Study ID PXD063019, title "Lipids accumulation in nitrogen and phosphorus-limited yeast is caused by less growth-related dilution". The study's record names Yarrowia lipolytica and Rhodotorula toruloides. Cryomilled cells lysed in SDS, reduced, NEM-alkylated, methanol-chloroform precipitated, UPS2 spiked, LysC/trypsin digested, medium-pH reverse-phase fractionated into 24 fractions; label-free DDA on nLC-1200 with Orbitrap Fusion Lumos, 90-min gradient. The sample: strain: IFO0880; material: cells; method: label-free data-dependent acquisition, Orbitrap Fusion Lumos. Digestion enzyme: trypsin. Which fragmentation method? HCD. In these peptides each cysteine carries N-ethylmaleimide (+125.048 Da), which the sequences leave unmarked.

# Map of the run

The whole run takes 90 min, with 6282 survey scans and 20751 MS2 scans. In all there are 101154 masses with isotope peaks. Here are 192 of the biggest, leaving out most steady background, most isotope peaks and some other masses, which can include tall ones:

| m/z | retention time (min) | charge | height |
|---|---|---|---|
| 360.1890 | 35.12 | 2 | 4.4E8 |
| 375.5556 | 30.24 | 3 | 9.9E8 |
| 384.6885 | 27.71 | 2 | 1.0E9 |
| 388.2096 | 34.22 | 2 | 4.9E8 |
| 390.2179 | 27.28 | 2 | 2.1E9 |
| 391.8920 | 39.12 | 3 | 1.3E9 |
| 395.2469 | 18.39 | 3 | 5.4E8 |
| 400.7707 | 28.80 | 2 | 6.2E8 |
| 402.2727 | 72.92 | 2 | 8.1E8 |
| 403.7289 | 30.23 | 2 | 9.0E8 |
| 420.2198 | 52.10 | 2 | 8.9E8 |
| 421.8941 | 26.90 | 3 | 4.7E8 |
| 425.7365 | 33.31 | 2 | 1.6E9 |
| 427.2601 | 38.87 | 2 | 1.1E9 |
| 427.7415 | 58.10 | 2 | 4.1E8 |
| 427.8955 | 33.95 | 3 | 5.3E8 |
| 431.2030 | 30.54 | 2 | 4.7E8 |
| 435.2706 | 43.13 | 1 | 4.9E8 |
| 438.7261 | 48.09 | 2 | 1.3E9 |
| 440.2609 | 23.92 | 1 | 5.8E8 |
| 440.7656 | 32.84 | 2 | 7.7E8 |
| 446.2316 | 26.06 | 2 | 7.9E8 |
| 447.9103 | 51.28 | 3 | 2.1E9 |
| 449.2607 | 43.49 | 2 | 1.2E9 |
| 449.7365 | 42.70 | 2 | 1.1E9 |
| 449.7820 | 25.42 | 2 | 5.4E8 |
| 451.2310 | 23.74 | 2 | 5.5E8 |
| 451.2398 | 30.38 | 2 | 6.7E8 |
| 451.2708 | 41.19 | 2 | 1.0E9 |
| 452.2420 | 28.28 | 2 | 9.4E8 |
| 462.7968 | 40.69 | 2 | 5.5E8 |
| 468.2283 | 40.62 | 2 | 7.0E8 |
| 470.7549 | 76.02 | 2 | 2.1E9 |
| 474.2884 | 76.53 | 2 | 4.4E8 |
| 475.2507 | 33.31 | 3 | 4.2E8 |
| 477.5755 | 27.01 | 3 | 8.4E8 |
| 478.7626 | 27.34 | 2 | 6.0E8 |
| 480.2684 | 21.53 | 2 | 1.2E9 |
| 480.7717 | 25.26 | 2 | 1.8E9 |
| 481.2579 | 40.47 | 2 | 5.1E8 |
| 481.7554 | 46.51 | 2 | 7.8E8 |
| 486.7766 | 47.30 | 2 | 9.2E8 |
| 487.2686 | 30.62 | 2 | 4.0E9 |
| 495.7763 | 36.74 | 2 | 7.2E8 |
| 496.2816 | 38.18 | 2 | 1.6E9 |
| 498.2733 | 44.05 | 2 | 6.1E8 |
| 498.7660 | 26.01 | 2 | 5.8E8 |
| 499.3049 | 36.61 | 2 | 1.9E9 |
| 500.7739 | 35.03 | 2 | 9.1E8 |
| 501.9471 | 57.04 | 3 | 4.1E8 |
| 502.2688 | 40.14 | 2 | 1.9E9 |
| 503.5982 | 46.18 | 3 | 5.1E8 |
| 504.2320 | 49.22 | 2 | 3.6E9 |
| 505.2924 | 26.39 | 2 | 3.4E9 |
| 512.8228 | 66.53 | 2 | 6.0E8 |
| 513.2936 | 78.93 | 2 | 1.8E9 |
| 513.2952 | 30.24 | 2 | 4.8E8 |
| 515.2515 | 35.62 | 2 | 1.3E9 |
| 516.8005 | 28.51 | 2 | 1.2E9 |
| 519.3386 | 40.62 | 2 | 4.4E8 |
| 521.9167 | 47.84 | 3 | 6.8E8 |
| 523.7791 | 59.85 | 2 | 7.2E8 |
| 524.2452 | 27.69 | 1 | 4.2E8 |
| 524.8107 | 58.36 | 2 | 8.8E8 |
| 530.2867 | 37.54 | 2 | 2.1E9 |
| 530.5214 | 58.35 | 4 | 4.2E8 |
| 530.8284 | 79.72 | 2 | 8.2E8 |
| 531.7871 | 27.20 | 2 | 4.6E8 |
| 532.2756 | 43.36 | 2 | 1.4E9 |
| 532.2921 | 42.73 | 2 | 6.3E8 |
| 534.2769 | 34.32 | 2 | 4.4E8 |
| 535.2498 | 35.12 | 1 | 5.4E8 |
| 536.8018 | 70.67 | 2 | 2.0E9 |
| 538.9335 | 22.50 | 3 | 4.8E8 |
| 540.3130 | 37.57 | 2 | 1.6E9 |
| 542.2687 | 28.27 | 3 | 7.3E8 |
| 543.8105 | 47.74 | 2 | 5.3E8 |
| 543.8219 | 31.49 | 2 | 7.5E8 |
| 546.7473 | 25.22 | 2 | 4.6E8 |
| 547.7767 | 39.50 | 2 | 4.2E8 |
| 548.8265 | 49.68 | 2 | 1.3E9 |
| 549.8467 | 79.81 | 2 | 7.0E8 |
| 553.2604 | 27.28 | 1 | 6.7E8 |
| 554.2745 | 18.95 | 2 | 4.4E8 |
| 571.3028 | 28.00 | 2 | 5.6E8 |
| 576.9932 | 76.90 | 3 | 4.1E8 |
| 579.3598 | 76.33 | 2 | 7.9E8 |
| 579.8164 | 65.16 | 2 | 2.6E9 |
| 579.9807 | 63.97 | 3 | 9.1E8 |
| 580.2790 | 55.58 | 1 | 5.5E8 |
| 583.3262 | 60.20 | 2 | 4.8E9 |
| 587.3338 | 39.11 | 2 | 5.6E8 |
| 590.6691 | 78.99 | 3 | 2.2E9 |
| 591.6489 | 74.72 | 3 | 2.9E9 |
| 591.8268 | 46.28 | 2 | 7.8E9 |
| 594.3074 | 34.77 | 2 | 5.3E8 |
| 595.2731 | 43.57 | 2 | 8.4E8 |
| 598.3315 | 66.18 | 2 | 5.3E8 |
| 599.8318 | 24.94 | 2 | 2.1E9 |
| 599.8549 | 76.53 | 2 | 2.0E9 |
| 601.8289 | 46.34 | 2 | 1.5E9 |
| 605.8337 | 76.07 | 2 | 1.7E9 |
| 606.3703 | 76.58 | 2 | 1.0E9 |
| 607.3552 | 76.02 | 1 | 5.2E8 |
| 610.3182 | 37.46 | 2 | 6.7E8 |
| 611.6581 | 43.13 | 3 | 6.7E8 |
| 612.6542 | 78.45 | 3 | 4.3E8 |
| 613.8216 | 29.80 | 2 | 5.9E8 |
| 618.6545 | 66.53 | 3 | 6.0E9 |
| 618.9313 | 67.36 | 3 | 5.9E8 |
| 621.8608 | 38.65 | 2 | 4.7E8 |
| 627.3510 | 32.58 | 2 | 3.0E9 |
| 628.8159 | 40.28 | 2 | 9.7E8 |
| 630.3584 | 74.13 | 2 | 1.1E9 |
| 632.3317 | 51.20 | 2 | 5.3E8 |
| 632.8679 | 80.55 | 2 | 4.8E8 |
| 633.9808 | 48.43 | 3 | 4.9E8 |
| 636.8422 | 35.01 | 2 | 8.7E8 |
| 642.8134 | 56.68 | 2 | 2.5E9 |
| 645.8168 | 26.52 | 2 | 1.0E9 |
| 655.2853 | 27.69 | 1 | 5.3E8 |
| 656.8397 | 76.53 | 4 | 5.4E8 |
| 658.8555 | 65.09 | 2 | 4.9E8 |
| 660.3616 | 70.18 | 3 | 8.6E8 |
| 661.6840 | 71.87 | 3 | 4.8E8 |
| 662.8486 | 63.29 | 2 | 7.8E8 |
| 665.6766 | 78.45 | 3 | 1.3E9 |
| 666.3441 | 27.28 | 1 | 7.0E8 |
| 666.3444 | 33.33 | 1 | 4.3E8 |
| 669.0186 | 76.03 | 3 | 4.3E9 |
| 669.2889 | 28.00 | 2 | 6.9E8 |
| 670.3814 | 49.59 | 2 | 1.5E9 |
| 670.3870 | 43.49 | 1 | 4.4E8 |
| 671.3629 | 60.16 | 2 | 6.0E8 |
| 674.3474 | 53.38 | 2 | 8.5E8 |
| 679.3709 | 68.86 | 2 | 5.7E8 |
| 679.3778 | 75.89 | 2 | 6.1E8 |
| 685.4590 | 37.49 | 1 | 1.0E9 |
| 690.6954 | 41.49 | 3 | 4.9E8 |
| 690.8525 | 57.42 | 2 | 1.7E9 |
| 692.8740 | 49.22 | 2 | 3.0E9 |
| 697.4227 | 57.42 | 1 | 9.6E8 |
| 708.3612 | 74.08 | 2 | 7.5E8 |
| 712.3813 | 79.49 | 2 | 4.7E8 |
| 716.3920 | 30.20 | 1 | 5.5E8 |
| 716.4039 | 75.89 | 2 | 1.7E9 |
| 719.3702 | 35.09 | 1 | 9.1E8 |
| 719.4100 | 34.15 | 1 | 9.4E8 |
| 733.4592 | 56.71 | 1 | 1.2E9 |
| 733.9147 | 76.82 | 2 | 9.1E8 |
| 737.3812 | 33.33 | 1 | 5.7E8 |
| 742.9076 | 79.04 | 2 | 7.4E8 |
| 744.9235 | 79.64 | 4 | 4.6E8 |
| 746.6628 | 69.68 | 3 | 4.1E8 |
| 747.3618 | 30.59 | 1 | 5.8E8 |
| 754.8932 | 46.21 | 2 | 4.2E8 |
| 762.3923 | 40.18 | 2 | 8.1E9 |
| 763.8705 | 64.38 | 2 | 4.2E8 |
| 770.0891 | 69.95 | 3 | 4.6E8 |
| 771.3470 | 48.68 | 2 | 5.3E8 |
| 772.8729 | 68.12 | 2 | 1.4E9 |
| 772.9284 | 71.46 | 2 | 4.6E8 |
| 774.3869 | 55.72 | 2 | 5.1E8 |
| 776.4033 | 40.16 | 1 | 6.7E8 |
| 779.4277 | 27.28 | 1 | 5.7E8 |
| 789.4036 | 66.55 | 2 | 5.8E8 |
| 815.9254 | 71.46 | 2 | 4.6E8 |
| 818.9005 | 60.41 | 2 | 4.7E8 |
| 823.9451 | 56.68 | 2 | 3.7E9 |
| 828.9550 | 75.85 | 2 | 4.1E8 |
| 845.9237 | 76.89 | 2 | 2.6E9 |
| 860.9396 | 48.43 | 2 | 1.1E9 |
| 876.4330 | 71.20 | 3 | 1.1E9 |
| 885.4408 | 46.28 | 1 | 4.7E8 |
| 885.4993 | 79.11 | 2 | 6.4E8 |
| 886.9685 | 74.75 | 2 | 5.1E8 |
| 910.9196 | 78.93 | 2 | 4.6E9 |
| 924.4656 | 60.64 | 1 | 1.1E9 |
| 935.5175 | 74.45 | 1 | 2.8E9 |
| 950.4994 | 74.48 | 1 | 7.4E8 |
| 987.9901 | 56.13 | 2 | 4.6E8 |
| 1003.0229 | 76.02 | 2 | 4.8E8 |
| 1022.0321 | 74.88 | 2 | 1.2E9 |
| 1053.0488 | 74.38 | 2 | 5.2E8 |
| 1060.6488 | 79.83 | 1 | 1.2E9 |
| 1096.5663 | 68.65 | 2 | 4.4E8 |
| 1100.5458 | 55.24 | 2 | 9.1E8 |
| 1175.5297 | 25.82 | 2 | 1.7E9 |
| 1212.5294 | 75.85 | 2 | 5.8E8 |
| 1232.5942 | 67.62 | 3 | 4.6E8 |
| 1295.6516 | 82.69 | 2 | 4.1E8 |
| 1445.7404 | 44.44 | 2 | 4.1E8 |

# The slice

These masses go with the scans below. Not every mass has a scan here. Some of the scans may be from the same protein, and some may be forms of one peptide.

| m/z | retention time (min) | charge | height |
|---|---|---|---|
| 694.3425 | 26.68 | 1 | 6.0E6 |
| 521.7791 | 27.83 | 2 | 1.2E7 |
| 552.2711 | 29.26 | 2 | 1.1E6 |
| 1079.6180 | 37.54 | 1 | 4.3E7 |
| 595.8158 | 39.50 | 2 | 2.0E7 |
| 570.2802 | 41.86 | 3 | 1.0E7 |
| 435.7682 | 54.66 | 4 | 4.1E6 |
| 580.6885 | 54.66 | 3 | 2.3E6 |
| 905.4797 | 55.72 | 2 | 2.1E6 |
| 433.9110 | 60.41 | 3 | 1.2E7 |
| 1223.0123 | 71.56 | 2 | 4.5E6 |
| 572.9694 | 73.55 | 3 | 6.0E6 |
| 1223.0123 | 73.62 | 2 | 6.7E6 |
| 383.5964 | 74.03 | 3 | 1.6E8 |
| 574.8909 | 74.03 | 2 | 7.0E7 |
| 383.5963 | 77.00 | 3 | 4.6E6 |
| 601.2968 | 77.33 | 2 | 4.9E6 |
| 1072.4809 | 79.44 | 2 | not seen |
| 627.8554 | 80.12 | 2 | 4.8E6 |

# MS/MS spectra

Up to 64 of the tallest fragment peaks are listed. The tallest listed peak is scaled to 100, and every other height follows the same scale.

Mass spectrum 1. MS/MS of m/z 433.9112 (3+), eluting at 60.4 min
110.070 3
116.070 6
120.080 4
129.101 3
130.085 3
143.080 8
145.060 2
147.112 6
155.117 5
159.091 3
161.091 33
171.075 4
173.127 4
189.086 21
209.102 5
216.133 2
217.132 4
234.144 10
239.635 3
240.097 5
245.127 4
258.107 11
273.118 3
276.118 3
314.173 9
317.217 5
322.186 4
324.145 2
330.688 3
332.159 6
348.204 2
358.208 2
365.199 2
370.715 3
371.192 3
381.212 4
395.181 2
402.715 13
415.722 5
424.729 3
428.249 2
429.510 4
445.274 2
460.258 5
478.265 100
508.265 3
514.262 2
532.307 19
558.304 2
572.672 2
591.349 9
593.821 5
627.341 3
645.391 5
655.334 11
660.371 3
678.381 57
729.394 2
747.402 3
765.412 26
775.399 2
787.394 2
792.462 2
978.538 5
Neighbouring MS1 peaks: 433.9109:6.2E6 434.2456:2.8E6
Fragment assignments: 110.070 [imm. H] | 120.080 [imm. F] | 129.101 [y1-18] | 130.085 [y1-17] | 147.112 [y1] | 159.091 [imm. W] | 317.217 [y3] | 322.186 [b3] | 428.249 [y4-17] | 445.274 [y4] | 508.265 [b4] | 532.307 [y5] | 558.304 [y9^2+] | 593.821 [y10^2+] | 627.341 [a5] | 645.391 [y6] | 655.334 [b5] | 792.462 [y7] | 978.538 [y8]
Top candidate: LAHWFLSQGIK
Confidence: high, 99%
Other contenders: n/a

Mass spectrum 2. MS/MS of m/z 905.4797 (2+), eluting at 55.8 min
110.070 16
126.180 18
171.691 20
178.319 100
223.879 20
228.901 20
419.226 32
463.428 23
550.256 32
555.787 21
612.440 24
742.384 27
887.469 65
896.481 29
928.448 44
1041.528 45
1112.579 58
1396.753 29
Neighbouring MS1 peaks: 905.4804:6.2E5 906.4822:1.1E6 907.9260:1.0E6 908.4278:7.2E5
Fragment assignments: 110.070 [imm. H] | 550.256 [y6] | 742.384 [y17^2+] | 896.481 [precursor-18^2+] | 928.448 [y10] | 1041.528 [y11] | 1112.579 [y12] | 1396.753 [y16]
Top candidate: LNVSGGAVALGHALGSSGSR
Confidence: fairly high, 90%
Other contenders: n/a

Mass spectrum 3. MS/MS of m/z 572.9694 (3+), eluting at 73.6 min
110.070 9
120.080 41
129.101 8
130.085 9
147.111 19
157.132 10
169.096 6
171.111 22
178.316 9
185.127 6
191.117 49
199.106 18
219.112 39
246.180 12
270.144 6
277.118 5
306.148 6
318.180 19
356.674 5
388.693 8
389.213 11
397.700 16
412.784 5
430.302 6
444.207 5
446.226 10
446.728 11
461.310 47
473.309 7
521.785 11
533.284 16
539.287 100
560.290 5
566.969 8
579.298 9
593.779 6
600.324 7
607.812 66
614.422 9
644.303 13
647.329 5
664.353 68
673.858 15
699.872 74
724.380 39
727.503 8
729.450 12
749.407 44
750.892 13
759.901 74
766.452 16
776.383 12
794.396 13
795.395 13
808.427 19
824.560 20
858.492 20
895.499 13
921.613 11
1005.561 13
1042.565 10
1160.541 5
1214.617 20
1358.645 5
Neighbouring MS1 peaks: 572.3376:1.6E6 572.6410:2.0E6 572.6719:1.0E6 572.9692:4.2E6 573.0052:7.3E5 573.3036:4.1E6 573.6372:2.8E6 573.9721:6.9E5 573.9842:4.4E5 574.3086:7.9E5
Fragment assignments: 110.070 [imm. H] | 120.080 [imm. F] | 129.101 [y1-18] | 130.085 [y1-17] | 147.111 [y1] | 171.111 [a2] | 199.106 [b2] | 246.180 [y2] | 270.144 [b3] | 356.674 [b7^2+] | 430.302 [y4] | 539.287 [y15^3+] | 566.969 [precursor-18^3+] | 600.324 [y11^2+] | 644.303 [b12^2+] | 673.858 [y12^2+] | 724.380 [y13^2+] | 729.450 [y7] | 750.892 [y14-18^2+] | 759.901 [y14^2+] | 808.427 [y15^2+] | 858.492 [y8] | 1005.561 [y9] | 1358.645 [b13]
Top candidate: TPATFGHFQ[Deamidated]ALDAIVK
Confidence: high, 99%
Other contenders: n/a

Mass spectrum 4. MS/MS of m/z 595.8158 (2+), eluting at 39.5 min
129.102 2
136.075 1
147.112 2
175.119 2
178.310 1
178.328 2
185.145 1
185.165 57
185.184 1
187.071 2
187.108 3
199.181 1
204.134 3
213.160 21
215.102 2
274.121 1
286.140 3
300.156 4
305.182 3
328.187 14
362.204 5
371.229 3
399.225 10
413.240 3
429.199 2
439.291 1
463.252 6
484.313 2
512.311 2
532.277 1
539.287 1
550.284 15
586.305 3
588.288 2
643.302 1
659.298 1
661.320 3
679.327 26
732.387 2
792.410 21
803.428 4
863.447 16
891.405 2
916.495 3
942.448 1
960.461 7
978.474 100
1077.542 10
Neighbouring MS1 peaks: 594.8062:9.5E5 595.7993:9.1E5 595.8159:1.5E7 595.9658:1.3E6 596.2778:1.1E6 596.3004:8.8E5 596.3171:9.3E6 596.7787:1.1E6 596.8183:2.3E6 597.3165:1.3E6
Fragment assignments: 129.102 [y1-18] | 147.112 [y1] | 185.165 [a2] | 187.071 [internal DA] | 187.108 [y2-17] | 204.134 [y2] | 213.160 [b2] | 215.102 [internal VD] | 286.140 [internal VDA] | 300.156 [internal DAL] | 305.182 [y3] | 328.187 [b3] | 362.204 [y4] | 371.229 [a4] | 399.225 [b4] | 429.199 [internal DALE] | 463.252 [y5] | 484.313 [a5] | 512.311 [b5] | 532.277 [y6-18] | 550.284 [y6] | 661.320 [y7-18] | 679.327 [y7] | 792.410 [y8] | 863.447 [y9] | 960.461 [y10-18] | 978.474 [y10] | 1077.542 [y11]
Top candidate: LVDALESTGTGK
Confidence: high, 99%
Other contenders: n/a

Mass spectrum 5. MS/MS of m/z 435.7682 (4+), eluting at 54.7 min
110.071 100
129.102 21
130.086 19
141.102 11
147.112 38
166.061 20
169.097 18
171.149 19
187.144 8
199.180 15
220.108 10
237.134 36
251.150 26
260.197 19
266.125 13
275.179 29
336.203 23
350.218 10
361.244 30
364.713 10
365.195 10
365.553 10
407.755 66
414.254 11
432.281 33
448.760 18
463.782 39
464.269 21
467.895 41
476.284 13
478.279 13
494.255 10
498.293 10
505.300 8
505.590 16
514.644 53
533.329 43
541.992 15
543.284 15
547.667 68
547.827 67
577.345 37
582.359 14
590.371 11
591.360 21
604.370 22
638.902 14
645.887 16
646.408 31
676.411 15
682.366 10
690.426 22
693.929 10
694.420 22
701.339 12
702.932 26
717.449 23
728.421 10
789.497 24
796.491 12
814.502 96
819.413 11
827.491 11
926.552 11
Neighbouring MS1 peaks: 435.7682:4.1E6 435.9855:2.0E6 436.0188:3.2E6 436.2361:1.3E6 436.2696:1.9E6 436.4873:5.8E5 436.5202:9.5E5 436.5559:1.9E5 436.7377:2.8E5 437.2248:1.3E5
Fragment assignments: 110.071 [imm. H] | 129.102 [y1-18] | 130.086 [y1-17] | 141.102 [internal PA-28] | 147.112 [y1] | 169.097 [internal PA] | 171.149 [a2] | 237.134 [internal VH] | 251.150 [internal LH] | 260.197 [y2] | 266.125 [internal HQ] | 336.203 [b3] | 350.218 [internal VLH] | 361.244 [y3] | 365.195 [internal VHQ] | 365.553 [b10^3+] | 407.755 [y8^2+] | 432.281 [y4] | 463.782 [b8^2+] | 476.284 [y9^2+] | 478.279 [internal VHQL] | 514.644 [y14^3+] | 533.329 [y5] | 547.667 [y15^3+] | 547.827 [b10^2+] | 577.345 [b5] | 582.359 [y11^2+] | 604.370 [b11^2+] | 638.902 [y12^2+] | 645.887 [b12-18^2+] | 646.408 [y6] | 676.411 [b6] | 693.929 [y13-18^2+] | 694.420 [y13-17^2+] | 702.932 [y13^2+] | 717.449 [y7] | 789.497 [b7] | 796.491 [y8-18] | 814.502 [y8] | 926.552 [b8]
Top candidate: VVHQLVLHPAITATLK
Confidence: high, 99%
Other contenders: n/a

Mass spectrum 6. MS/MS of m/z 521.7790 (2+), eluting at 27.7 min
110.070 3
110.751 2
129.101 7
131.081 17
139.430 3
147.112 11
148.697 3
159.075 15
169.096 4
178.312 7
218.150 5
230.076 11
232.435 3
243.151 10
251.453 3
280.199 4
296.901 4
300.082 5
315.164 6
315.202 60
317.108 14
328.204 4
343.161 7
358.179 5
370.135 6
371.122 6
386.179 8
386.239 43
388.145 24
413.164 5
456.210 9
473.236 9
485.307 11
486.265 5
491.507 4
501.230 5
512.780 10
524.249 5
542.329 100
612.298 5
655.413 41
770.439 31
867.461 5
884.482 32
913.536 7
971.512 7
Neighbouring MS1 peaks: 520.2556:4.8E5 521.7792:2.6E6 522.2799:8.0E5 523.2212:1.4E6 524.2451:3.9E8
Fragment assignments: 129.101 [y1-18] | 131.081 [a2] | 147.112 [y1] | 159.075 [b2] | 169.096 [internal AP] | 218.150 [y2] | 230.076 [internal ND] | 315.202 [y3] | 317.108 [internal SND] | 343.161 [internal NDL] | 370.135 [b4-18] | 371.122 [b4-17] | 386.239 [y4] | 388.145 [b4] | 473.236 [a5] | 485.307 [y5] | 486.265 [y10^2+] | 501.230 [b5] | 542.329 [y6] | 655.413 [y7] | 770.439 [y8] | 867.461 [y9-17] | 884.482 [y9] | 971.512 [y10]
Top candidate: ASNDLGVAPAK
Confidence: high, 99%
Other contenders: n/a

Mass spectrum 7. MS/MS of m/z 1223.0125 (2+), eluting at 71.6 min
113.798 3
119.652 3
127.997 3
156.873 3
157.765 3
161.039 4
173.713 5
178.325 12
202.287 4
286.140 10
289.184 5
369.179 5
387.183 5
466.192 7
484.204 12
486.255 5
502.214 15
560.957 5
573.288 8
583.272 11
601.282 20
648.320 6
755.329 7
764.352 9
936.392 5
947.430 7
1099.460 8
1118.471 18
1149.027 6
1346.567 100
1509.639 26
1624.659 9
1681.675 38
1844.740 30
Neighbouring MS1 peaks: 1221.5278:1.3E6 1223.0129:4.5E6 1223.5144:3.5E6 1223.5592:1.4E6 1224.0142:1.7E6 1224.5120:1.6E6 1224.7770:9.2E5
Fragment assignments: 286.140 [b3] | 289.184 [y3] | 369.179 [b4-18] | 387.183 [b4] | 484.204 [b5-18] | 502.214 [b5] | 573.288 [a6] | 583.272 [b6-18] | 601.282 [b6] | 648.320 [y6] | 755.329 [y13^2+] | 764.352 [b7] | 936.392 [b9] | 947.430 [y8] | 1099.460 [b10] | 1118.471 [y10] | 1346.567 [y12] | 1509.639 [y13] | 1624.659 [y14] | 1681.675 [y15] | 1844.740 [y16]
Top candidate: DGLTDVYGDYPMGNCAEETAAK
Confidence: fairly high, 90%
Other contenders: DGLTDVYGDYPMGNCAEATAEK, very low, 5%
The evidence is split between these peptides.

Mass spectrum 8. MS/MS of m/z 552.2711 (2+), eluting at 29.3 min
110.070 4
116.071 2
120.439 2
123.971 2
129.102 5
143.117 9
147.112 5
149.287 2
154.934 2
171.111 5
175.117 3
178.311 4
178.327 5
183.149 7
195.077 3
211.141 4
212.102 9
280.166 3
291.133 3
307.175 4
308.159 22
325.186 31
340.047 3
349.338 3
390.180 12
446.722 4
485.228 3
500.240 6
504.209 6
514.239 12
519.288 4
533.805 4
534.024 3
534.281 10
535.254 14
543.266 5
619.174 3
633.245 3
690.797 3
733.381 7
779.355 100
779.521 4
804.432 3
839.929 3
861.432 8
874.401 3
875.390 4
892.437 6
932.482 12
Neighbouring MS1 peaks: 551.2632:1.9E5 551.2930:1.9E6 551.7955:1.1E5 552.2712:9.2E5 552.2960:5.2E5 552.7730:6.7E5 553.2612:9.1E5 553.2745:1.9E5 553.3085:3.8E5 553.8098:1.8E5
Fragment assignments: 129.102 [y1-18] | 147.112 [y1] | 183.149 [internal PI-28] | 195.077 [b2-17] | 211.141 [internal PI] | 212.102 [b2] | 307.175 [b3-18] | 308.159 [b3-17] | 325.186 [b3] | 390.180 [y6^2+] | 446.722 [y7^2+] | 504.209 [internal PYNE] | 543.266 [precursor-18^2+] | 633.245 [internal PYNEE] | 779.355 [y6] | 892.437 [y7]
Top candidate: NPIPYNEEK
Confidence: very low, 35%
Other contenders: anything else, medium, 65%

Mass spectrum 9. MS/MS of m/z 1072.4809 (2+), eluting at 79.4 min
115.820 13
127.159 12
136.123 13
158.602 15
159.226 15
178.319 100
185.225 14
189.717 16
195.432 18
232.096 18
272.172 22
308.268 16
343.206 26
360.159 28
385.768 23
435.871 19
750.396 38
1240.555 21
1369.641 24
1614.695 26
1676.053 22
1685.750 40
Fragment assignments: 272.172 [y2] | 343.206 [y3] | 360.159 [b3] | 750.396 [y6] | 1240.555 [y11] | 1369.641 [y12] | 1614.695 [y15] | 1685.750 [y16]
Top candidate: DLMVAGGMESMSNAPFYAPR
Confidence: fairly high, 90%
Other contenders: n/a

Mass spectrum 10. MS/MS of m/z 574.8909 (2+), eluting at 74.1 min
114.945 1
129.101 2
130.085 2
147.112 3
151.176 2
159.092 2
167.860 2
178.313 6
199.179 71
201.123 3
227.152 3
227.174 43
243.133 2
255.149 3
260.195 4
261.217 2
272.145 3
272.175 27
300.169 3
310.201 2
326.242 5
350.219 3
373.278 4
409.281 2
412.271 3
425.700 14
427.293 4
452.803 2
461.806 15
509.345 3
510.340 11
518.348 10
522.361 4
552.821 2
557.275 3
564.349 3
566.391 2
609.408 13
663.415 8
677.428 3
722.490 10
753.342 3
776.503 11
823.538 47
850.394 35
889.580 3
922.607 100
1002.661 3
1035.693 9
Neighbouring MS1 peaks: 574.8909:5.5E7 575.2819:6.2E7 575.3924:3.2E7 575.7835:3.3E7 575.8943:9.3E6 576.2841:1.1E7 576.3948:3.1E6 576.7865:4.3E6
Fragment assignments: 129.101 [y1-18] | 130.085 [y1-17] | 147.112 [y1] | 199.179 [a2] | 201.123 [internal VT] | 227.174 [b2] | 260.195 [y2] | 326.242 [b3] | 350.219 [internal LVH] | 373.278 [y3] | 409.281 [b4-18] | 412.271 [y7^2+] | 427.293 [b4] | 452.803 [y8-18^2+] | 461.806 [y8^2+] | 509.345 [y9-18^2+] | 510.340 [y4] | 518.348 [y9^2+] | 522.361 [b5-18] | 609.408 [y5] | 722.490 [y6] | 776.503 [b7] | 823.538 [y7] | 889.580 [b8] | 922.607 [y8] | 1002.661 [b9] | 1035.693 [y9]
Top candidate: IIVTLVHLLK
Confidence: high, 99%
Other contenders: n/a

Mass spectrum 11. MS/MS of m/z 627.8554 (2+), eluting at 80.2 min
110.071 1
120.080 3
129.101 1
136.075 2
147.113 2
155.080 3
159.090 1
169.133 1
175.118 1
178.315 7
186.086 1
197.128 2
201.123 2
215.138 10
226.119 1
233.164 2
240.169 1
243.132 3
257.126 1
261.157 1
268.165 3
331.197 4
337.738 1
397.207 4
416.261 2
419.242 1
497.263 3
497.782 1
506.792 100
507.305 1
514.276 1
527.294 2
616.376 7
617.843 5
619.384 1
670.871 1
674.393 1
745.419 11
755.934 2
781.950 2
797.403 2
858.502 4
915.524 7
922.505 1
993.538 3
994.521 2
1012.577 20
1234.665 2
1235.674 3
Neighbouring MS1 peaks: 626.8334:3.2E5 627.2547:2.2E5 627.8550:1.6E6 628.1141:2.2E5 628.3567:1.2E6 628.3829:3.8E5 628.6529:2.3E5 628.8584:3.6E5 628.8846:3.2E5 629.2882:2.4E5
Fragment assignments: 155.080 [internal PG] | 175.118 [y1] | 201.123 [internal SL] | 215.138 [a2] | 243.132 [b2] | 268.165 [internal LPG] | 397.207 [b4] | 416.261 [y3] | 497.782 [y9-18^2+] | 506.792 [y9^2+] | 616.376 [y5] | 745.419 [y6] | 858.502 [y7] | 915.524 [y8] | 1012.577 [y9]
Top candidate: ELPGLESLLQR
Confidence: high, 99%
Other contenders: n/a

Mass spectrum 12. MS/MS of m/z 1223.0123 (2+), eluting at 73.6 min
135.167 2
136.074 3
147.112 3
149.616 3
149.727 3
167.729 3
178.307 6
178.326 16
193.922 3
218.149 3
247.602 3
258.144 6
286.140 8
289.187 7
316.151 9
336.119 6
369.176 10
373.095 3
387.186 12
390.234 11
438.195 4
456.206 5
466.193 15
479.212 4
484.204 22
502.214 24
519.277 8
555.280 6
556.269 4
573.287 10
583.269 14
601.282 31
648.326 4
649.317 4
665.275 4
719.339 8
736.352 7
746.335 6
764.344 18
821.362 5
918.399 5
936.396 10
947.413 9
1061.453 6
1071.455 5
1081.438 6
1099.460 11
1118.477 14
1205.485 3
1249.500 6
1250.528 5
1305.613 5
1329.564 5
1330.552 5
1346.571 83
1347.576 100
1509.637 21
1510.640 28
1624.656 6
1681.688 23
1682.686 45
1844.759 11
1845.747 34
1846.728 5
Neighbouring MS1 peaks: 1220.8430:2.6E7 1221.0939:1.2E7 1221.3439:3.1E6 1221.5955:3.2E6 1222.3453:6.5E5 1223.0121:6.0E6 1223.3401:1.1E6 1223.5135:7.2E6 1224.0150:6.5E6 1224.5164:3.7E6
Same precursor as scan 7, but 2 min later. The peaks in common include scan 7's y6, y8, y10, y12, y13, y14, y15 and y16.
Fragment assignments: 136.074 [imm. Y] | 147.112 [y1] | 218.149 [y2] | 258.144 [a3] | 286.140 [b3] | 289.187 [y3] | 316.151 [internal TDV] | 336.119 [internal YGD] | 369.176 [b4-18] | 387.186 [b4] | 390.234 [y4] | 479.212 [internal TDVY] | 484.204 [b5-18] | 502.214 [b5] | 519.277 [y5] | 573.287 [a6] | 583.269 [b6-18] | 601.282 [b6] | 648.326 [y6] | 665.275 [y12-17^2+] | 736.352 [a7] | 746.335 [b7-18] | 764.344 [b7] | 821.362 [b8] | 936.396 [b9] | 947.413 [y8] | 1061.453 [y9] | 1071.455 [a10] | 1081.438 [b10-18] | 1099.460 [b10] | 1118.477 [y10] | 1346.571 [y12] | 1347.576 [y12 isotope] | 1509.637 [y13] | 1510.640 [y13 isotope] | 1624.656 [y14] | 1681.688 [y15] | 1682.686 [y15 isotope] | 1844.759 [y16]
Top candidate: DGLTDVYGDYPMGNCAEETAAK
Confidence: high, 99%
Other contenders: n/a

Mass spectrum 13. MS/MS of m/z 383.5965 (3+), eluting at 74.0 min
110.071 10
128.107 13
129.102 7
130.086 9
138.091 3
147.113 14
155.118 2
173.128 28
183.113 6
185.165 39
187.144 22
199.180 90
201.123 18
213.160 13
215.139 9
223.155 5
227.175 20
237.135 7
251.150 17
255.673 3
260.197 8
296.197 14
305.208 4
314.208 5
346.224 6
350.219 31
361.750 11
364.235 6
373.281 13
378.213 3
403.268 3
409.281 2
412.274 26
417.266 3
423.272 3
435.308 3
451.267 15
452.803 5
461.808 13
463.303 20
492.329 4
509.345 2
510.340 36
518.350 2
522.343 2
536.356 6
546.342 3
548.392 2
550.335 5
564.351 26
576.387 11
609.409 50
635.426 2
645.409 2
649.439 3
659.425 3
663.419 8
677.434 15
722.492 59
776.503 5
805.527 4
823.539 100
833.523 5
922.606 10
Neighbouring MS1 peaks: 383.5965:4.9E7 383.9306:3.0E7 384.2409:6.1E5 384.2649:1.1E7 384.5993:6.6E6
Same neutral mass as scan 10, at another charge and at about the same time. The peaks in common include scan 10's y4, y5, y6, y7, y7^2+, y8, y8^2+ and y9^2+.
Fragment assignments: 110.071 [imm. H] | 129.102 [y1-18] | 130.086 [y1-17] | 147.113 [y1] | 173.128 [internal VT-28] | 183.113 [internal VT-18] | 185.165 [internal IV-28] | 187.144 [y3^2+] | 199.180 [a2] | 201.123 [internal VT] | 213.160 [internal IV] | 215.139 [internal TL] | 223.155 [internal HL-28] | 227.175 [b2] | 237.135 [internal VH] | 251.150 [internal HL] | 255.673 [y4^2+] | 260.197 [y2] | 296.197 [internal IVT-18] | 305.208 [y5^2+] | 314.208 [internal IVT] | 350.219 [internal LVH] | 361.750 [y6^2+] | 364.235 [internal HLL] | 373.281 [y3] | 403.268 [y7-18^2+] | 409.281 [b4-18] | 412.274 [y7^2+] | 451.267 [internal TLVH] | 452.803 [y8-18^2+] | 461.808 [y8^2+] | 463.303 [internal LVHL] | 492.329 [y4-18] | 509.345 [y9-18^2+] | 510.340 [y4] | 518.350 [y9^2+] | 609.409 [y5] | 722.492 [y6] | 776.503 [b7] | 805.527 [y7-18] | 823.539 [y7] | 922.606 [y8]
Top candidate: IIVTLVHLLK
Confidence: high, 99%
Other contenders: n/a

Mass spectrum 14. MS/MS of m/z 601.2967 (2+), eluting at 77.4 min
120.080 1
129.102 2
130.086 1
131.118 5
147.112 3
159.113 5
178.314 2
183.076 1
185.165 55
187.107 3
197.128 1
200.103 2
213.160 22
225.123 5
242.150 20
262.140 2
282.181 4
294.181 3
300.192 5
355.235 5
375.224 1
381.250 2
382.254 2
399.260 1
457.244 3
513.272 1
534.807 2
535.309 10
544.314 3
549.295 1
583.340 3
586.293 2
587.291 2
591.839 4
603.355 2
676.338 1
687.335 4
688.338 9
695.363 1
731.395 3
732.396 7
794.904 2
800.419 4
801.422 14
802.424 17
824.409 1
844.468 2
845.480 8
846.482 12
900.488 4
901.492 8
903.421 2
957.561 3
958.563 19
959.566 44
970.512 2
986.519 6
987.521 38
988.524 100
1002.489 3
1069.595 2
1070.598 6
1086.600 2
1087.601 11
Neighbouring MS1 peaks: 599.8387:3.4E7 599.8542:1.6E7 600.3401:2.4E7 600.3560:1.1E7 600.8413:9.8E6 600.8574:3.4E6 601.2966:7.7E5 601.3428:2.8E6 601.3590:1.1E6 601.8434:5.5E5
Fragment assignments: 120.080 [imm. F] | 129.102 [y1-18] | 130.086 [y1-17] | 147.112 [y1] | 183.076 [b2-17] | 200.103 [b2] | 294.181 [y2] | 903.421 [y7] | 1002.489 [y8]
Top candidate: AQVDFFEAFK
Confidence: fairly high, 90%
Other contenders: n/a
Probable second peptide in the scan: LVSVLTEYFK, 2+, precursor 599.84. Ions: 213.160 [b2] | 300.192 [b3] | 399.260 [b4] | 457.244 [y3] | 687.335 [y5] | 800.419 [y6] | 986.519 [y8]

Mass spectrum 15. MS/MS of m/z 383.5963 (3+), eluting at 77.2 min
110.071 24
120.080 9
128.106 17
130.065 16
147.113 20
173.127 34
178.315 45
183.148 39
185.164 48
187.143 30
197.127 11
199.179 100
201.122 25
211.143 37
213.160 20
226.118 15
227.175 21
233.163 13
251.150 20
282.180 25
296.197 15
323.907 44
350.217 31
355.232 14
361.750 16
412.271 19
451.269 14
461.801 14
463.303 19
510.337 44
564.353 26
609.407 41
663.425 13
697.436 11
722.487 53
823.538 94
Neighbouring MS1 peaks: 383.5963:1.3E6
The same neutral mass as scan 10, in a different charge state, but 3 min later. The peaks in common include that scan's b2, y1, y4, y5, y6, y7, y7^2+ and y8^2+.
Fragment assignments: 110.071 [imm. H] | 147.113 [y1] | 173.127 [internal VT-28] | 185.164 [internal IV-28] | 187.143 [y3^2+] | 199.179 [a2] | 201.122 [internal VT] | 213.160 [internal IV] | 227.175 [b2] | 251.150 [internal HL] | 350.217 [internal LVH] | 361.750 [y6^2+] | 412.271 [y7^2+] | 461.801 [y8^2+] | 463.303 [internal LVHL] | 510.337 [y4] | 609.407 [y5] | 722.487 [y6] | 823.538 [y7]
Top candidate: IIVTLVHLLK
Confidence: high, 99%
Other contenders: n/a

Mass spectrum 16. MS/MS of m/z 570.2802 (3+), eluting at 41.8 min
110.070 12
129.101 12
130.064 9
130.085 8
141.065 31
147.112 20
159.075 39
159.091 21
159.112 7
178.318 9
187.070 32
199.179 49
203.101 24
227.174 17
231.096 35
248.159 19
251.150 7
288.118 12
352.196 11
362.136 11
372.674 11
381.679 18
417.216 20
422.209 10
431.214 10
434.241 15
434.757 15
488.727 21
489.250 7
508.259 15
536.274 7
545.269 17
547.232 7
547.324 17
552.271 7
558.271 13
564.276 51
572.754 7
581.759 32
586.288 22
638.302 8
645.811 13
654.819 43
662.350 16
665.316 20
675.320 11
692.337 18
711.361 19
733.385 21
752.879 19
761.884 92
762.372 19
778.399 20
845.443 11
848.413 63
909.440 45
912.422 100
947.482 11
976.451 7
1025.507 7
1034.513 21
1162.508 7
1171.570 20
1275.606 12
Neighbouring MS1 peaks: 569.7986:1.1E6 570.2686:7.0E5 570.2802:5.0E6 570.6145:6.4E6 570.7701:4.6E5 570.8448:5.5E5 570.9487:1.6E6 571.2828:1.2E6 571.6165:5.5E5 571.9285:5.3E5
Fragment assignments: 110.070 [imm. H] | 129.101 [y1-18] | 130.085 [y1-17] | 147.112 [y1] | 159.075 [a2] | 159.091 [imm. W] | 187.070 [b2] | 203.101 [internal ET-28] | 231.096 [internal ET] | 248.159 [y2] | 251.150 [internal LH] | 288.118 [b3] | 352.196 [internal TLH] | 372.674 [b7-18^2+] | 381.679 [b7^2+] | 417.216 [y3-17] | 422.209 [b8-18^2+] | 431.214 [b8^2+] | 434.241 [y3] | 488.727 [b9^2+] | 508.259 [y13^3+] | 547.324 [y4] | 564.276 [precursor-18^3+] | 572.754 [b11-18^2+] | 581.759 [b11^2+] | 586.288 [y10^2+] | 638.302 [b12^2+] | 645.811 [y11-18^2+] | 654.819 [y11^2+] | 662.350 [y5] | 675.320 [b6] | 711.361 [y12^2+] | 733.385 [y6] | 752.879 [y13-18^2+] | 761.884 [y13^2+] | 848.413 [y7] | 947.482 [y8] | 976.451 [b9] | 1034.513 [y9] | 1162.508 [b11] | 1171.570 [y10] | 1275.606 [b12]
Top candidate: GETLHHSVDADLWTK
Confidence: high, 99%
Other contenders: n/a

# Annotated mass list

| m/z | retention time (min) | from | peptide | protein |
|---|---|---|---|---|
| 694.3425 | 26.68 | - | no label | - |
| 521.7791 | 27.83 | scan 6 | ASNDLGVAPAK | Chitin synthase (A0A0K3CR72) |
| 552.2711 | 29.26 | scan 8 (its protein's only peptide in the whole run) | NPIPYNEEK (only a guess) | RHTO0S05e03510g1_1 (A0A061ATE7), if the peptide is right (rests on one peptide) |
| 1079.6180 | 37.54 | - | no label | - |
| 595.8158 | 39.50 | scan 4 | LVDALESTGTGK | Very long-chain fatty acid transport protein (A0A0K3CLN1) |
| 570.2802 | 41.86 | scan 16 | GETLHHSVDADLWTK | Chitin synthase (A0A0K3CR72) |
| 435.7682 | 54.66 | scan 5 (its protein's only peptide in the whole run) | VVHQLVLHPAITATLK | Peroxisomal biogenesis factor 11 (A0A2T0AAL5) (rests on one peptide) |
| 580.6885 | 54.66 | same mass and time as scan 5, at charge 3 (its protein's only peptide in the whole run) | VVHQLVLHPAITATLK | Peroxisomal biogenesis factor 11 (A0A2T0AAL5) (rests on one peptide) |
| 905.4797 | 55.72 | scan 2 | LNVSGGAVALGHALGSSGSR | acetyl-CoA C-acetyltransferase (A0A2T0AI07) |
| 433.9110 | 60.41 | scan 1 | LAHWFLSQGIK | Very long-chain fatty acid transport protein (A0A0K3CLN1) |
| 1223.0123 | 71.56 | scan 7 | DGLTDVYGDYPMGNCAEETAAK | acetyl-CoA C-acetyltransferase (A0A2T0AI07) |
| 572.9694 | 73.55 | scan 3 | TPATFGHFQ[Deamidated]ALDAIVK | acetyl-CoA C-acetyltransferase (A0A2T0AI07) |
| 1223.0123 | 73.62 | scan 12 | DGLTDVYGDYPMGNCAEETAAK | acetyl-CoA C-acetyltransferase (A0A2T0AI07) |
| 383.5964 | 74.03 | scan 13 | IIVTLVHLLK | acetyl-CoA C-acetyltransferase (A0A2T0AI07) |
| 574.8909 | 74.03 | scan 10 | IIVTLVHLLK | acetyl-CoA C-acetyltransferase (A0A2T0AI07) |
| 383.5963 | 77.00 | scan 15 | IIVTLVHLLK | acetyl-CoA C-acetyltransferase (A0A2T0AI07) |
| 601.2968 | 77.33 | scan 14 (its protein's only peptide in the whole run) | AQVDFFEAFK | COP9 signalosome complex subunit 2 (A0A0K3C3R4) (rests on one peptide) |
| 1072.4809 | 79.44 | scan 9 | DLMVAGGMESMSNAPFYAPR | acetyl-CoA C-acetyltransferase (A0A2T0AI07) |
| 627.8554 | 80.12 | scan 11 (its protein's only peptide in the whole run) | ELPGLESLLQR | Uncharacterized protein (A0A0K3CI29) (rests on one peptide) |

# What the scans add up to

- Scans 1 and 4: 2 peptides of Very long-chain fatty acid transport protein (FGENESH: predicted gene_11.200, A0A0K3CLN1). These scans cover residues 92-102 and 593-604 of its 652 residues.
- Scans 2, 3, 7, 9, 10, 12, 13 and 15: 5 peptides of acetyl-CoA C-acetyltransferase (AAT19DRAFT_8678, A0A2T0AI07). These scans cover residues 175-232 and 401-430 of its 454 residues.
- Scans 6 and 16: 2 peptides of Chitin synthase (FGENESH: predicted gene_11.58, A0A0K3CR72). These scans cover residues 573-587 and 852-862 of its 978 residues.